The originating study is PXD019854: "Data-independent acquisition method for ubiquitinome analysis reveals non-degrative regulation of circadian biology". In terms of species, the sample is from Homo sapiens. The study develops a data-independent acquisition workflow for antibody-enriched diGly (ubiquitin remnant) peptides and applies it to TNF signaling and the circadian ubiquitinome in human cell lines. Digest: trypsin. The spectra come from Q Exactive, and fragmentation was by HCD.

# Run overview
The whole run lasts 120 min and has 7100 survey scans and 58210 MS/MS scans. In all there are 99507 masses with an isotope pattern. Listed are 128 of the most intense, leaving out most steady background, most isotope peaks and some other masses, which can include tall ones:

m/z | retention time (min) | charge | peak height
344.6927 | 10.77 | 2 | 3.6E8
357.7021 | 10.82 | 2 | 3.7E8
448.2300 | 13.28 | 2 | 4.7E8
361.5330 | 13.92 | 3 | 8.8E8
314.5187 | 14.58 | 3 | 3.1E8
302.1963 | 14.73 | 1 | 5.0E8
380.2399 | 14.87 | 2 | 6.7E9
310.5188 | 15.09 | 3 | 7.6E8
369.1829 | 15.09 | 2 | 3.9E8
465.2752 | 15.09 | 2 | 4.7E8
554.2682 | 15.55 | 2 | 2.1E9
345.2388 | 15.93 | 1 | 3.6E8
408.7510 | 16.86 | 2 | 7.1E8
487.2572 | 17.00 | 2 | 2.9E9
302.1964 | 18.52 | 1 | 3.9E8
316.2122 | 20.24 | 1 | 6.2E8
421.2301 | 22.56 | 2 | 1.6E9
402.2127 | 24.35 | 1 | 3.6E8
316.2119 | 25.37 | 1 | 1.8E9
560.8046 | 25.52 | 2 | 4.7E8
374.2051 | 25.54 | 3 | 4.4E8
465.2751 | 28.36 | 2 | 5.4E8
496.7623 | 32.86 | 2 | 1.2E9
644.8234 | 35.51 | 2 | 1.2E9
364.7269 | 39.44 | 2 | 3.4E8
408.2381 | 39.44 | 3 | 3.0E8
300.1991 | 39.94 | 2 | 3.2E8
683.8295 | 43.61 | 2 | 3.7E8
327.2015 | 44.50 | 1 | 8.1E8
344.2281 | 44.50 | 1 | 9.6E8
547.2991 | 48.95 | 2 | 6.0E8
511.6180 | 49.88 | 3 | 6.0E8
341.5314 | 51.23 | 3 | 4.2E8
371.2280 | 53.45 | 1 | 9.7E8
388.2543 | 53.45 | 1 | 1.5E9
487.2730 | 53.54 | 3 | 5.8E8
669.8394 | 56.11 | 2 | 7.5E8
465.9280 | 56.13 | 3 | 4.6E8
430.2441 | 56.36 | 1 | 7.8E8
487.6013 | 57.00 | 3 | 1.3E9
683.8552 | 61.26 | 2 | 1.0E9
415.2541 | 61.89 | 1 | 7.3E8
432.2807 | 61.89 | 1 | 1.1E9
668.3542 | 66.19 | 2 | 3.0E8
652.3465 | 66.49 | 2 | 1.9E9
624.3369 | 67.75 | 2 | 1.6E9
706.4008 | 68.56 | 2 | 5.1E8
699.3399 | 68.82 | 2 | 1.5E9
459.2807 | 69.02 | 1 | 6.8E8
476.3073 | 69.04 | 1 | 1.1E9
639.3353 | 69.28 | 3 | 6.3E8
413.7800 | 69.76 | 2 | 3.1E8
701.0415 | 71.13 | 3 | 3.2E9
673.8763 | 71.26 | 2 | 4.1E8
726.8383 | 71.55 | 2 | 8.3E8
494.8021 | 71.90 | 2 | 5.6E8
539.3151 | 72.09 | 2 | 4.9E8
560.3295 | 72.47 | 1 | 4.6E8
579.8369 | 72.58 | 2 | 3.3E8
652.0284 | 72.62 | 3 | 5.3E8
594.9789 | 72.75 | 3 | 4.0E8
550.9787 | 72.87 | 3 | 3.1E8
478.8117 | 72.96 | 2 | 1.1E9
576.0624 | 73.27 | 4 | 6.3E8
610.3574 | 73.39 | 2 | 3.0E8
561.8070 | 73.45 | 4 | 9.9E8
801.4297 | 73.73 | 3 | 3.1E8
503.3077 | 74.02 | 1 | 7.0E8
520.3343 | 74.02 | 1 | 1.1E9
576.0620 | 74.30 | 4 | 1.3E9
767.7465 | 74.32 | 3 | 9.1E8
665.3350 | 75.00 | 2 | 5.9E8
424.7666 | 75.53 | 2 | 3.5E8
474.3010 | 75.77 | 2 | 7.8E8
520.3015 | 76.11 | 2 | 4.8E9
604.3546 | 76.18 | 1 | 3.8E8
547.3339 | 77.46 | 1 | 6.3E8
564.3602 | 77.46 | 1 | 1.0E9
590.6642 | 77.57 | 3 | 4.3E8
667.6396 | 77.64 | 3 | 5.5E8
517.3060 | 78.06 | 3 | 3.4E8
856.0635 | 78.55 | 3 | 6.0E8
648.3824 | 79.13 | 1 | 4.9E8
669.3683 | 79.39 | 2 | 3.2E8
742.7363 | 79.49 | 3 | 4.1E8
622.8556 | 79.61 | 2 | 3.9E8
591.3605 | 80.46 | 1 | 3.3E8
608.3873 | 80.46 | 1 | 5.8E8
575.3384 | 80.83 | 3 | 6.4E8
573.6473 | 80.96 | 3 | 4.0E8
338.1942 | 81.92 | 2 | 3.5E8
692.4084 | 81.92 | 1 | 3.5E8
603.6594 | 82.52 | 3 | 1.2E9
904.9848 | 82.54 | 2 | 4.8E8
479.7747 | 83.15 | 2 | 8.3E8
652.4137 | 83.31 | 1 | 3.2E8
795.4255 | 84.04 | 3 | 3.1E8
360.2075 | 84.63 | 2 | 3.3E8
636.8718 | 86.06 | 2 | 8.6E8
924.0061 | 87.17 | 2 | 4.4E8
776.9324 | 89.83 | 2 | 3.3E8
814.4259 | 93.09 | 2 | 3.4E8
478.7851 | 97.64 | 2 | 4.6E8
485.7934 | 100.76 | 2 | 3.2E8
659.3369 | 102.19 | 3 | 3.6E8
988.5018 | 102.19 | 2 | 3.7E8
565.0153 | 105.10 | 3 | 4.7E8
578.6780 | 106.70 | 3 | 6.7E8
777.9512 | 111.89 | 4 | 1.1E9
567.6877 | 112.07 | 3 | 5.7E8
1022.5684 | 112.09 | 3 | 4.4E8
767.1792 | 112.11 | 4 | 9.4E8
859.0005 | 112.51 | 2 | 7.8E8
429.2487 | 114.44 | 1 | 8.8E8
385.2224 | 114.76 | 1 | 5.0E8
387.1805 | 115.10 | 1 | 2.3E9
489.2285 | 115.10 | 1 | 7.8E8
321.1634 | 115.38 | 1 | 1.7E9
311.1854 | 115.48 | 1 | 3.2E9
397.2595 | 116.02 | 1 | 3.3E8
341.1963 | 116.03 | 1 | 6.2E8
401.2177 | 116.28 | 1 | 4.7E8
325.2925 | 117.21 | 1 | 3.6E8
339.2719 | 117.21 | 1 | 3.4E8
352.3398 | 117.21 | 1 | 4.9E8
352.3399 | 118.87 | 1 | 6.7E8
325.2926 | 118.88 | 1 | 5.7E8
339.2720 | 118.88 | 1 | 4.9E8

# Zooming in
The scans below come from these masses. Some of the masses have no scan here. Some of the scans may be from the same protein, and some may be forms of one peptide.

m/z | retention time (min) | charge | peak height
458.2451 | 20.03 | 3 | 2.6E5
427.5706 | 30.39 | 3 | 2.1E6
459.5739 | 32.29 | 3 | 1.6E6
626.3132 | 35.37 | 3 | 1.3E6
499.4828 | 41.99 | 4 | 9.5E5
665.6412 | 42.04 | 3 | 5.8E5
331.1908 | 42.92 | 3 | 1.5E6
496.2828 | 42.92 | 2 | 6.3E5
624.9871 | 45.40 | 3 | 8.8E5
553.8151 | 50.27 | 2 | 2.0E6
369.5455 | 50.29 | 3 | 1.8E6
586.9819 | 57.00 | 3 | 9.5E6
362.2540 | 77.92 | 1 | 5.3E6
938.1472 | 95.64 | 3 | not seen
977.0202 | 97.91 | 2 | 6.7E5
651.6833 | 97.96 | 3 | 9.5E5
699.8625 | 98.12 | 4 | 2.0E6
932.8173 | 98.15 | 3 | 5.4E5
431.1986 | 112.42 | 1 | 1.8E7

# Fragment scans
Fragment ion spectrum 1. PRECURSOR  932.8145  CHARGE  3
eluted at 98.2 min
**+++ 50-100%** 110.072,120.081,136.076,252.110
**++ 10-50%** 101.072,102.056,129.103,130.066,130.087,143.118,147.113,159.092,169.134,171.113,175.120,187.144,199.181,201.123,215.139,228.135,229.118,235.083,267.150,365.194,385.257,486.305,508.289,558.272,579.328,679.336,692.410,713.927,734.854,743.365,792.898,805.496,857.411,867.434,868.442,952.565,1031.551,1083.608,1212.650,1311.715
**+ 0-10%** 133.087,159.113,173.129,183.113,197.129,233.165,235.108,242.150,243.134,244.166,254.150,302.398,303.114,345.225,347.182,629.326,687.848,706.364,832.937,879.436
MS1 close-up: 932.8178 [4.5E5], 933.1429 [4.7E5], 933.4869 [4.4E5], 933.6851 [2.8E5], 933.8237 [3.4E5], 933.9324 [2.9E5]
Sequences that fit:
* NHLNQVGHTGGLEQVEMFLLAYAVR	0.99
From: Ubiquitin thioesterase otulin (OTULIN, Q96BN8)
Annotated peaks: imm. Q 101.072, imm. E 102.056, imm. H 110.072, imm. F 120.081, imm. Y 136.076, internal GL-CO 143.118, internal GL 171.113, y1 175.120, internal VE-CO 201.123, internal LE-CO 215.139, internal LN 228.135, internal VE 229.118, b2-NH3 235.083, internal AY 235.108, internal LE 243.134, b2 252.110, y3 345.225, b3-H2O 347.182, b3 365.194, y4 508.289, b11²⁺ 558.272, y5 579.328, b13²⁺ 679.336, y6 692.410, b6 706.364, b14-NH3²⁺ 734.854, b14²⁺ 743.365, b15²⁺ 792.898, y7 805.496, y14-NH3²⁺ 832.937, y8 952.565, y9 1083.608, y10 1212.650, y11 1311.715

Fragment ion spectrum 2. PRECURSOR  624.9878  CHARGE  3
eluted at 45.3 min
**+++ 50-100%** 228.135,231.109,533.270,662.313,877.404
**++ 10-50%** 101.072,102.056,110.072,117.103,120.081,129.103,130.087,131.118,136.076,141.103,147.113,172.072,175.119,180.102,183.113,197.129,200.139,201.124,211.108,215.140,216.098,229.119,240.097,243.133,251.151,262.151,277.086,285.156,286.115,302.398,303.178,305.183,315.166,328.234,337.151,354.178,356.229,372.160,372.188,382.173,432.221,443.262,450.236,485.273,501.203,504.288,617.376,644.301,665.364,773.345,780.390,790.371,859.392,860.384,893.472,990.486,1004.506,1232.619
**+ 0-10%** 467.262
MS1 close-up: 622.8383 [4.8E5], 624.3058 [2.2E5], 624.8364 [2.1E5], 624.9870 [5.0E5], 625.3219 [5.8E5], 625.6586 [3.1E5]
Sequences that fit:
* LNGNLEK[GG]ISQETEQR	0.99
From: Kinesin-like protein KIF11 (KIF11, P52732)
Annotated peaks: imm. Q 101.072, imm. E 102.056, internal NG 172.072, y1 175.119, internal IS-H2O 183.113, a2 200.139, internal IS 201.124, b2-NH3 211.108, internal LE-CO 215.140, internal SQ 216.098, b2 228.135, internal LE 243.133, b3 285.156, internal NGN 286.115, y2 303.178, internal K[GG]I-CO 328.234, internal EK[GG]-H2O 354.178, internal K[GG]I 356.229, internal EK[GG] 372.188, b4-NH3 382.173, y3 432.221, internal K[GG]IS 443.262, internal LEK[GG]-H2O 467.262, internal LEK[GG] 485.273, y4 533.270, y5-H2O 644.301, y5 662.313, y6-NH3 773.345, y6 790.371, y7-H2O 859.392, y7-NH3 860.384, y7 877.404, y8 990.486, y9 1232.619

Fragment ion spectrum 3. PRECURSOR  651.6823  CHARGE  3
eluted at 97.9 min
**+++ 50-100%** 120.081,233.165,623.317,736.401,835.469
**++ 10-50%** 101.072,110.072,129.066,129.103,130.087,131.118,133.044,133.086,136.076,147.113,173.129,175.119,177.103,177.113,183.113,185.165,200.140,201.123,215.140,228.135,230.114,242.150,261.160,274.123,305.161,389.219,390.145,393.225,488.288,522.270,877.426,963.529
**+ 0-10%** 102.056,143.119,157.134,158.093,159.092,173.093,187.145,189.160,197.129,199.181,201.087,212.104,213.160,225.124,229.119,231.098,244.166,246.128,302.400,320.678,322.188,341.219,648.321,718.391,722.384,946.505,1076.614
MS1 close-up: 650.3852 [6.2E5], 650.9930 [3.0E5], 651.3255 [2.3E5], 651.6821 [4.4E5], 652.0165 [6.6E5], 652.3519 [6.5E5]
Sequences that fit:
* FIQVC[Carbamidomethyl]TQLQVLTEAFR	0.99
From: Peflin (PEF1, Q9UBV8)
Annotated peaks: imm. Q 101.072, imm. E 102.056, imm. F 120.081, imm. C(cam) 133.044, y1-NH3 158.093, internal EA-CO 173.093, y1 175.119, internal VL-CO 185.165, internal LT-CO 187.145, internal LT-H2O 197.129, internal QV-CO 200.140, internal EA 201.087, internal TQ-H2O 212.104, internal VL 213.160, internal LT 215.140, internal QV 228.135, internal TQ 230.114, internal TE 231.098, a2 233.165, internal IQ 242.150, b2 261.160, y2-NH3 305.161, y2 322.188, internal IQV 341.219, b3 389.219, internal C[Carbamidomethyl]TQ 390.145, y3 393.225, b4 488.288, y4 522.270, y5 623.317, b5 648.321, y6-H2O 718.391, y6 736.401, y7 835.469, b7 877.426, y8-NH3 946.505, y8 963.529, y9 1076.614

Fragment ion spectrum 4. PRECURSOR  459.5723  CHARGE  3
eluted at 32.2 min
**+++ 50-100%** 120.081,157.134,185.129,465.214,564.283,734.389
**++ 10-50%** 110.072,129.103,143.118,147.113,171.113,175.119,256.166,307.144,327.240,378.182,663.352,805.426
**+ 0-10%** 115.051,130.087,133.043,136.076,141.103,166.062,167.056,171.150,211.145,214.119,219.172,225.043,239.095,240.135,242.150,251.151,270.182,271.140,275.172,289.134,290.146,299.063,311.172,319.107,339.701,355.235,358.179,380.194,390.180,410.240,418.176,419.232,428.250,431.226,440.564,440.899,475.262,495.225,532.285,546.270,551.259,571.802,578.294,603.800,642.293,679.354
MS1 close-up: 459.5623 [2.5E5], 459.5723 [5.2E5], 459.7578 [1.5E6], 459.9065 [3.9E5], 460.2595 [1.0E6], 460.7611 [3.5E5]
Sequences that fit:
* LK[GG]ELHFSNM[Oxidation]K	0.70
From: Pleckstrin homology-like domain family A member 1 (PHLDA1, Q8WV24), if the peptide is right
Annotated peaks: imm. H 110.072, imm. F 120.081, y1-H2O 129.103, y1-NH3 130.087, y1 147.113, y6-CH4SO²⁺ 358.179, y6²⁺ 390.180, y4-CH4SO 431.226, y4 495.225, y5-CH4SO 578.294, y5 642.293
Probable second peptide in the scan: LAAVVSAC[Carbamidomethyl]K (2+, m/z 459.76): b2 185.129, b3 256.166, y2 307.144, b4 355.235, y3 378.182, y4 465.214, y5 564.283, y6 663.352, y7 734.389, y8 805.426

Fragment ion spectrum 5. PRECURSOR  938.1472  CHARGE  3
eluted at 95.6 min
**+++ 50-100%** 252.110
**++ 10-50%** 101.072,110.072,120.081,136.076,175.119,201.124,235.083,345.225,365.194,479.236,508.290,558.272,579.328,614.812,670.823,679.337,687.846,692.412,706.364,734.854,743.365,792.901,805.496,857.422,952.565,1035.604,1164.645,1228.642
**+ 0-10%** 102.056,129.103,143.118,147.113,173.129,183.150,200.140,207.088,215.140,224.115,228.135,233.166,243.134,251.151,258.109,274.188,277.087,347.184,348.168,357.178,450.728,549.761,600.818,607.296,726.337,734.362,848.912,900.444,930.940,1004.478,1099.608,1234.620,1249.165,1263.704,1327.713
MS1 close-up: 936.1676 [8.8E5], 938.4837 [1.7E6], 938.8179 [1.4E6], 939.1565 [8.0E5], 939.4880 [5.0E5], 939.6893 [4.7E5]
Relative to scan 1, the neutral mass is about 16.00 Da heavier. The peaks in common include scan 1's b15²⁺, y1, y3, y4, y5, y6, y7 and y8. Moved by the same mass: scan 1's y9 to 1099.608, y11 to 1327.713.
Sequences that fit:
* NHLNQVGHTGGLEQVEM[Oxidation]FLLAYAVR	0.99
From: Ubiquitin thioesterase otulin (OTULIN, Q96BN8)
Annotated peaks: imm. Q 101.072, imm. E 102.056, imm. H 110.072, imm. F 120.081, imm. Y 136.076, y1 175.119, internal LN-CO 200.140, internal LE-CO 215.140, a2 224.115, internal LN 228.135, b2-NH3 235.083, internal LE 243.134, internal HL 251.151, b2 252.110, internal EQ 258.109, y2 274.188, internal EM[Oxidation] 277.087, y3 345.225, b3-H2O 347.184, b3-NH3 348.168, internal EQV 357.178, b3 365.194, b8²⁺ 450.728, b4 479.236, y4 508.290, b11-NH3²⁺ 549.761, b11²⁺ 558.272, y5 579.328, b5 607.296, b12²⁺ 614.812, b13-NH3²⁺ 670.823, b13²⁺ 679.337, y6 692.412, b6 706.364, b14-H2O²⁺ 734.362, b14-NH3²⁺ 734.854, b14²⁺ 743.365, b15²⁺ 792.901, y7 805.496, b16-NH3²⁺ 848.912, b16²⁺ 857.422, b8 900.444, b17²⁺ 930.940, y8 952.565, b18²⁺ 1004.478, y9-CH4SO 1035.604, y9 1099.608, y10-CH4SO 1164.645, b22²⁺ 1234.620, y11 1327.713

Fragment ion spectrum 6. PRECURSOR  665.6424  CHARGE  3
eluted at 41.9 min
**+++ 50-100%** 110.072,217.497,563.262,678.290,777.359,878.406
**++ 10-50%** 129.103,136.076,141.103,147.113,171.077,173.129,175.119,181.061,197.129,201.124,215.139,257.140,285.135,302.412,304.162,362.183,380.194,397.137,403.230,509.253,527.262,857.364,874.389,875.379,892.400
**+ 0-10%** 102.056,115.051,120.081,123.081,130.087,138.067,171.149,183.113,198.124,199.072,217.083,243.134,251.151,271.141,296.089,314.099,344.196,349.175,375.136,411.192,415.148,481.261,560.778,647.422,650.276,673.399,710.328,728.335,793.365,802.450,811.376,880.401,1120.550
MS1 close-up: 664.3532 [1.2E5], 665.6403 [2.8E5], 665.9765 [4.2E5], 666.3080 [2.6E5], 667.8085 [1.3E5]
Sequences that fit:
* ELHFSNM[Oxidation]K[GG]TVDC[Carbamidomethyl]VER	0.99
From: Pleckstrin homology-like domain family A member 1 (PHLDA1, Q8WV24)
Annotated peaks: a1 102.056, imm. H 110.072, imm. F 120.081, internal TV-CO 173.129, y1 175.119, internal TV-H2O 183.113, internal TV 201.124, a2 215.139, b2 243.134, internal LH 251.151, internal HF-CO 257.140, internal HF 285.135, y2 304.162, internal K[GG]T 344.196, b3-H2O 362.183, internal VDC[Carbamidomethyl] 375.136, b3 380.194, y3 403.230, b4-H2O 509.253, b4 527.262, y8²⁺ 560.778, y4 563.262, y5 678.290, b6-H2O 710.328, b6 728.335, y6 777.359, b7-CH4SO 811.376, b7-H2O 857.364, b7 875.379, y7 878.406, y8 1120.550

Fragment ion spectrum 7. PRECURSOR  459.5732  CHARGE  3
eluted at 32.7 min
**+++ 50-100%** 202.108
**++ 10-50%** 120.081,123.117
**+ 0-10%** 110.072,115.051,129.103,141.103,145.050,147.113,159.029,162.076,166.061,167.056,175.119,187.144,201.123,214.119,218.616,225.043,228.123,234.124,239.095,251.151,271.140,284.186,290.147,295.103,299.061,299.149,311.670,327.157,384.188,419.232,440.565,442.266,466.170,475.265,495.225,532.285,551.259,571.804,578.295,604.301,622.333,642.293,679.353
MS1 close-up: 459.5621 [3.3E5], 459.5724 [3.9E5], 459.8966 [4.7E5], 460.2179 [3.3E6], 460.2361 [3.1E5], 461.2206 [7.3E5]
Sequences that fit:
* LK[GG]ELHFSNM[Oxidation]K	0.90
From: Pleckstrin homology-like domain family A member 1 (PHLDA1, Q8WV24)
Annotated peaks: imm. H 110.072, imm. F 120.081, y1-H2O 129.103, y1 147.113, y4 495.225, y5-CH4SO 578.295, y5 642.293

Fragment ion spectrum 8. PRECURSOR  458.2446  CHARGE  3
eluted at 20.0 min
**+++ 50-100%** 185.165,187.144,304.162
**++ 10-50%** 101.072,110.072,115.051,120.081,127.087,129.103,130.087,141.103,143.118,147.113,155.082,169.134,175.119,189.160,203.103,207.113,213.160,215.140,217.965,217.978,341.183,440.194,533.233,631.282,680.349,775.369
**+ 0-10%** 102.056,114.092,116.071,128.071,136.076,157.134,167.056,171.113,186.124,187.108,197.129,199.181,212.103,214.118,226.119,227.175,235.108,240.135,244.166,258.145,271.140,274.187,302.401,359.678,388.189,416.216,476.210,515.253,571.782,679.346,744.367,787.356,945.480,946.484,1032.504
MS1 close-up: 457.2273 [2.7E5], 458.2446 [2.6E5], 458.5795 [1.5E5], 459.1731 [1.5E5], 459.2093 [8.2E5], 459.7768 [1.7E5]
Sequences that fit:
* LVQSGIK[GG]GGDER	0.99
From: Hedgehog-interacting protein (HHIP, Q96QV1)
Annotated peaks: imm. Q 101.072, imm. E 102.056, y1 175.119, a2 185.165, b2 213.160, internal SGI-H2O 240.135, internal SGI 258.145, y2 304.162, y6²⁺ 388.189, y4 476.210, y5 533.233, y10-H2O²⁺ 571.782, y6 775.369, y8 945.480, y8 M+1 946.484, y9 1032.504

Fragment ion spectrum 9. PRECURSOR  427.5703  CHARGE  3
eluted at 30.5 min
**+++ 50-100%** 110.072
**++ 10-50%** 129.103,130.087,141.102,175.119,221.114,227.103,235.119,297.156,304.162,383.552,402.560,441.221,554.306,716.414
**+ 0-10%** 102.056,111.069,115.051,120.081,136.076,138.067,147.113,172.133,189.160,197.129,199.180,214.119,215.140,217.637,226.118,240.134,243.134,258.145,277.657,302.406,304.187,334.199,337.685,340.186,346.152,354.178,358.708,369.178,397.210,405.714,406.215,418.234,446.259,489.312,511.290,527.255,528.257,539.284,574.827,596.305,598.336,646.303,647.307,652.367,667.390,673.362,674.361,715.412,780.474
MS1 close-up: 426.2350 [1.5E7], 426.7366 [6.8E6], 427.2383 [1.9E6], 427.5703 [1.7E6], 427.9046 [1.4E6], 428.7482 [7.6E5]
Sequences that fit:
* EK[GG]ELLIHER	0.99
From: Ubiquitin thioesterase otulin (OTULIN, Q96BN8)
Annotated peaks: a1 102.056, imm. H 110.072, y1 175.119, internal EL-CO 215.140, y3²⁺ 221.114, internal EL 243.134, y4²⁺ 277.657, y2 304.162, y5²⁺ 334.199, b2-H2O 354.178, y3 441.221, y7-H2O²⁺ 446.259, y4 554.306, b4-H2O 596.305, y5 667.390, y6 780.474

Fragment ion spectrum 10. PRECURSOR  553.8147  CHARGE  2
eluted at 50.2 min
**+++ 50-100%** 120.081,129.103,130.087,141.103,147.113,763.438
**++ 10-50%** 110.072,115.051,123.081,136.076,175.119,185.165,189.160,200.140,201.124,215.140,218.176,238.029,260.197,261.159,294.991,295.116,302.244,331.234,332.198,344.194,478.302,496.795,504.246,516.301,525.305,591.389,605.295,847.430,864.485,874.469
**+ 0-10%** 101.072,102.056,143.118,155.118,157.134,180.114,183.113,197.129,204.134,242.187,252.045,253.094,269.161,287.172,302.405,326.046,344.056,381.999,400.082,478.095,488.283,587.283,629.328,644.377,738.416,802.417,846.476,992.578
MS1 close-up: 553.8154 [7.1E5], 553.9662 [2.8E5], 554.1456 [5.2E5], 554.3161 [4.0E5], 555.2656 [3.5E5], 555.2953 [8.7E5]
Sequences that fit:
* K[GG]TGDLFAIK	0.99
From: Serine/threonine-protein kinase TBK1 (TBK1, Q9UHD2)
Annotated peaks: imm. F 120.081, y1-H2O 129.103, y1-NH3 130.087, y1 147.113, y2-H2O 242.187, y2 260.197, y3 331.234, internal LFA 332.198, b2 344.194, y4 478.302, y5 591.389, b5 629.328, y7 763.438, y8-H2O 846.476, b7 847.430, y8 864.485

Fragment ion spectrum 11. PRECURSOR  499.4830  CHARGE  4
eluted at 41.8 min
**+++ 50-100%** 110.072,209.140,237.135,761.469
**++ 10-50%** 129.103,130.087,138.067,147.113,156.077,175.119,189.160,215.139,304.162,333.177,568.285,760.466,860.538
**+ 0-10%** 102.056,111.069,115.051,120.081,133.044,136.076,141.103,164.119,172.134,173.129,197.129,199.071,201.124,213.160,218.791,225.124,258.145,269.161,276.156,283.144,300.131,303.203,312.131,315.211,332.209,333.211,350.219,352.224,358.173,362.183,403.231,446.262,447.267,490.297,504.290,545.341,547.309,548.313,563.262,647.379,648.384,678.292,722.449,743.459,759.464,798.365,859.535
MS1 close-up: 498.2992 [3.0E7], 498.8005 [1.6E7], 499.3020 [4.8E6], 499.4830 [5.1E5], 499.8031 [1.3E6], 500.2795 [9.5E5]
Same neutral mass as scan 6, in a different charge state and at about the same time. Recurring here: scan 6's y1, y2, y3, y4 and y5.
Sequences that fit:
* ELHFSNM[Oxidation]K[GG]TVDC[Carbamidomethyl]VER	0.90
From: Pleckstrin homology-like domain family A member 1 (PHLDA1, Q8WV24)
Annotated peaks: a1 102.056, imm. H 110.072, imm. F 120.081, imm. C(cam) 133.044, y1 175.119, a2 215.139, b2-H2O 225.124, y2 304.162, b3-H2O 362.183, y3 403.231, y4 563.262, y5 678.292
Probable second peptide in the scan: HVLVTLGEK (2+, m/z 498.30): y1 147.113, b2 237.135, y2 276.156, y3 333.177, b3 350.219, y4 446.262, y5 547.309, y7 759.464

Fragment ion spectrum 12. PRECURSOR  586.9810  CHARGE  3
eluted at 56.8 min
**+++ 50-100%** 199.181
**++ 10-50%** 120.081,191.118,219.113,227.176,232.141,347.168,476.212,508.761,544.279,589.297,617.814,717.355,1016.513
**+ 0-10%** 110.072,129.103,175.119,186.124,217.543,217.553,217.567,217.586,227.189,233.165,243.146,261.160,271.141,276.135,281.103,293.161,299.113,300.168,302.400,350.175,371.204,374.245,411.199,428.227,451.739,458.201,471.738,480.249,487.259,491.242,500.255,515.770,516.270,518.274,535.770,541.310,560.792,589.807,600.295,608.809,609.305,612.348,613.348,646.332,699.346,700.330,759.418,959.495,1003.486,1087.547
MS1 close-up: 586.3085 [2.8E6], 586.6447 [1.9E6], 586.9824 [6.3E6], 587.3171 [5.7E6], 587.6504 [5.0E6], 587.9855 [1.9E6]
Sequences that fit: not identified

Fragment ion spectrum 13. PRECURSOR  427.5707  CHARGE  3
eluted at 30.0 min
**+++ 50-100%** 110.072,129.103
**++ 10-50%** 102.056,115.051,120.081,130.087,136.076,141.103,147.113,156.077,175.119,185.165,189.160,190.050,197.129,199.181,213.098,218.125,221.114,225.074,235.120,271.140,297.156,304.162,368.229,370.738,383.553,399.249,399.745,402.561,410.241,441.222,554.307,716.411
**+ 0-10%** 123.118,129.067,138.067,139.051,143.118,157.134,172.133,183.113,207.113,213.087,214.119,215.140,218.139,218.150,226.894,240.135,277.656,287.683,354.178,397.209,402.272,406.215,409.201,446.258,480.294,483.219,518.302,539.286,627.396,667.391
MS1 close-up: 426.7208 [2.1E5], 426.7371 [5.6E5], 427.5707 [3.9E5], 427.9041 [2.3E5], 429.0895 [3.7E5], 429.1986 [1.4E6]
The same precursor as scan 9. Shared peaks include scan 9's y1, y2, y3, y3²⁺, y4, y4²⁺ and y5.
Sequences that fit:
* EK[GG]ELLIHER	0.99
From: Ubiquitin thioesterase otulin (OTULIN, Q96BN8)
Annotated peaks: a1 102.056, imm. H 110.072, y1 175.119, y3²⁺ 221.114, y4²⁺ 277.656, y2 304.162, b2-H2O 354.178, y3 441.222, y7-H2O²⁺ 446.258, b3-H2O 483.219, y4 554.307, y5 667.391

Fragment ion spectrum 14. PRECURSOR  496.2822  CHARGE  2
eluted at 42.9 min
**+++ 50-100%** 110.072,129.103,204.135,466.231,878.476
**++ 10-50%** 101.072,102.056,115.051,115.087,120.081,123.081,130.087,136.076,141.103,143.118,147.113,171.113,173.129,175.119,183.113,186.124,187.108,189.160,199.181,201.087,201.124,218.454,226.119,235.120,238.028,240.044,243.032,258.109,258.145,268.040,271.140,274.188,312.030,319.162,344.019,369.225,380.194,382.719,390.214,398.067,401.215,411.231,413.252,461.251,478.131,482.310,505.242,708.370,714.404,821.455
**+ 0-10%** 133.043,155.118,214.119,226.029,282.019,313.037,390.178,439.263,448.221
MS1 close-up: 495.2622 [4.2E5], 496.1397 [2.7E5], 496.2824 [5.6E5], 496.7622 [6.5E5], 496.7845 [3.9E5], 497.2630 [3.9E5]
Sequences that fit:
* LGLK[GG]FDGK	0.99
From: Ubiquitin thioesterase otulin (OTULIN, Q96BN8)
Annotated peaks: imm. F 120.081, y1-H2O 129.103, y1-NH3 130.087, a2 143.118, y1 147.113, b2 171.113, y2-H2O 186.124, y2-NH3 187.108, y2 204.135, y3 319.162, y6²⁺ 411.231, internal GLK[GG] 413.252, y4-H2O 448.221, y4 466.231, internal K[GG]FD 505.242, y5 708.370, y6 821.455, y7 878.476

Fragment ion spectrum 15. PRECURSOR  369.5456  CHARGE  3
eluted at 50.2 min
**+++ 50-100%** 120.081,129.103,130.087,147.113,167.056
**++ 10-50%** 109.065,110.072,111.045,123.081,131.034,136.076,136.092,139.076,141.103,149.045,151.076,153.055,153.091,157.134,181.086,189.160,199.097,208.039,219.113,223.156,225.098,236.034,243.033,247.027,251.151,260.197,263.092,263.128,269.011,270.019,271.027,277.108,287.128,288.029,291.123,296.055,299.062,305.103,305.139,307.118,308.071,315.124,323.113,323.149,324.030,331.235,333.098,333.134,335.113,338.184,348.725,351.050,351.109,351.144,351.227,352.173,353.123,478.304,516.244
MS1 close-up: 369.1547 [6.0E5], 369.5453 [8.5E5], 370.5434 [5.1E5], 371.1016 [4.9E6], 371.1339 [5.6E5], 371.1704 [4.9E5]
The same neutral mass as scan 10, in a different charge state and at about the same time. Recurring here: scan 10's y1, y2, y3 and y4.
Sequences that fit:
* K[GG]TGDLFAIK	0.99
From: Serine/threonine-protein kinase TBK1 (TBK1, Q9UHD2)
Annotated peaks: imm. F 120.081, y1-H2O 129.103, y1-NH3 130.087, y1 147.113, y2 260.197, y3 331.235, y4 478.304, b4 516.244

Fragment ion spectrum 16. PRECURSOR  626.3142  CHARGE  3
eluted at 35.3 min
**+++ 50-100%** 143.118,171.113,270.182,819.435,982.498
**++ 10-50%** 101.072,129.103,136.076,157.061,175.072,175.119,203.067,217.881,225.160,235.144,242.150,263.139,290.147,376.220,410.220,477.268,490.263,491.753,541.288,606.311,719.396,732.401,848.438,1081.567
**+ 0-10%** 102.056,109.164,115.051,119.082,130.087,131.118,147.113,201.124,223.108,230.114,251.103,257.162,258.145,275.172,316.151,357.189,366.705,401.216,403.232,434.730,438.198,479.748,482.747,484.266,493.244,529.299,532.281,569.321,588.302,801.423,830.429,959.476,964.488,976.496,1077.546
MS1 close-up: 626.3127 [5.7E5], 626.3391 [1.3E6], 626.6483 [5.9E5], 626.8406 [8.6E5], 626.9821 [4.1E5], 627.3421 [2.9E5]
Sequences that fit:
* SDLQNK[GG]TQELETTQK	0.99
From: Kinesin-like protein KIF11 (KIF11, P52732)
Annotated peaks: imm. Q 101.072, imm. E 102.056, y1-H2O 129.103, y1-NH3 130.087, y1 147.113, a2 175.072, b2 203.067, y2-H2O 257.162, y2-NH3 258.145, y2 275.172, b3 316.151, y3 376.220, y4 477.268, y8-H2O²⁺ 479.748, y5-H2O 588.302, y5 606.311, y6 719.396, y7-H2O 830.429, y7 848.438, y8-NH3 959.476, y8 976.496, y9 1077.546

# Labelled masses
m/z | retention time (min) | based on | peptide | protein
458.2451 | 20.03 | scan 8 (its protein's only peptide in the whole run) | LVQSGIK[GG]GGDER | HHIP (rests on one peptide)
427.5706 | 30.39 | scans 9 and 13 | EK[GG]ELLIHER | OTULIN
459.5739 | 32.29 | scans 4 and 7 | LK[GG]ELHFSNM[Oxidation]K | PHLDA1
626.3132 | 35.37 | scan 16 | SDLQNK[GG]TQELETTQK | KIF11
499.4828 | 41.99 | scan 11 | ELHFSNM[Oxidation]K[GG]TVDC[Carbamidomethyl]VER | PHLDA1
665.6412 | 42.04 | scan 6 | ELHFSNM[Oxidation]K[GG]TVDC[Carbamidomethyl]VER | PHLDA1
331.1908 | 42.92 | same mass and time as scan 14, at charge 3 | LGLK[GG]FDGK | OTULIN
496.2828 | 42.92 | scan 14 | LGLK[GG]FDGK | OTULIN
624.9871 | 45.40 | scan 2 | LNGNLEK[GG]ISQETEQR | KIF11
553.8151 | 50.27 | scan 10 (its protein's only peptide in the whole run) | K[GG]TGDLFAIK | TBK1 (rests on one peptide)
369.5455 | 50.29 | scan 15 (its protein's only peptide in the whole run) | K[GG]TGDLFAIK | TBK1 (rests on one peptide)
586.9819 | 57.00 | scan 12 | unknown | -
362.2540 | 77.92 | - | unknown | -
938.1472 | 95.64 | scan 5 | NHLNQVGHTGGLEQVEM[Oxidation]FLLAYAVR | OTULIN
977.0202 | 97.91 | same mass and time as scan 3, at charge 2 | FIQVC[Carbamidomethyl]TQLQVLTEAFR | PEF1
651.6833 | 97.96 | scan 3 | FIQVC[Carbamidomethyl]TQLQVLTEAFR | PEF1
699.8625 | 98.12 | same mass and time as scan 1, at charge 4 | NHLNQVGHTGGLEQVEMFLLAYAVR | OTULIN
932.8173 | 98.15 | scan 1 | NHLNQVGHTGGLEQVEMFLLAYAVR | OTULIN
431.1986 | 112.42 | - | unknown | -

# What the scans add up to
- Scans 1, 5, 9, 13 and 14: 3 peptides of Ubiquitin thioesterase otulin (OTULIN, Q96BN8). These scans cover residues 65-73, 173-180 and 275-299 of its 352 residues.
- Scans 2 and 16: 2 peptides of Kinesin-like protein KIF11 (KIF11, P52732). These scans cover residues 452-466 and 804-818 of its 1056 residues.
- Scans 6, 7 and 11: 2 peptides of Pleckstrin homology-like domain family A member 1 (PHLDA1, Q8WV24). These scans cover residues 229-245 of its 401 residues. Scan 4 may belong here too.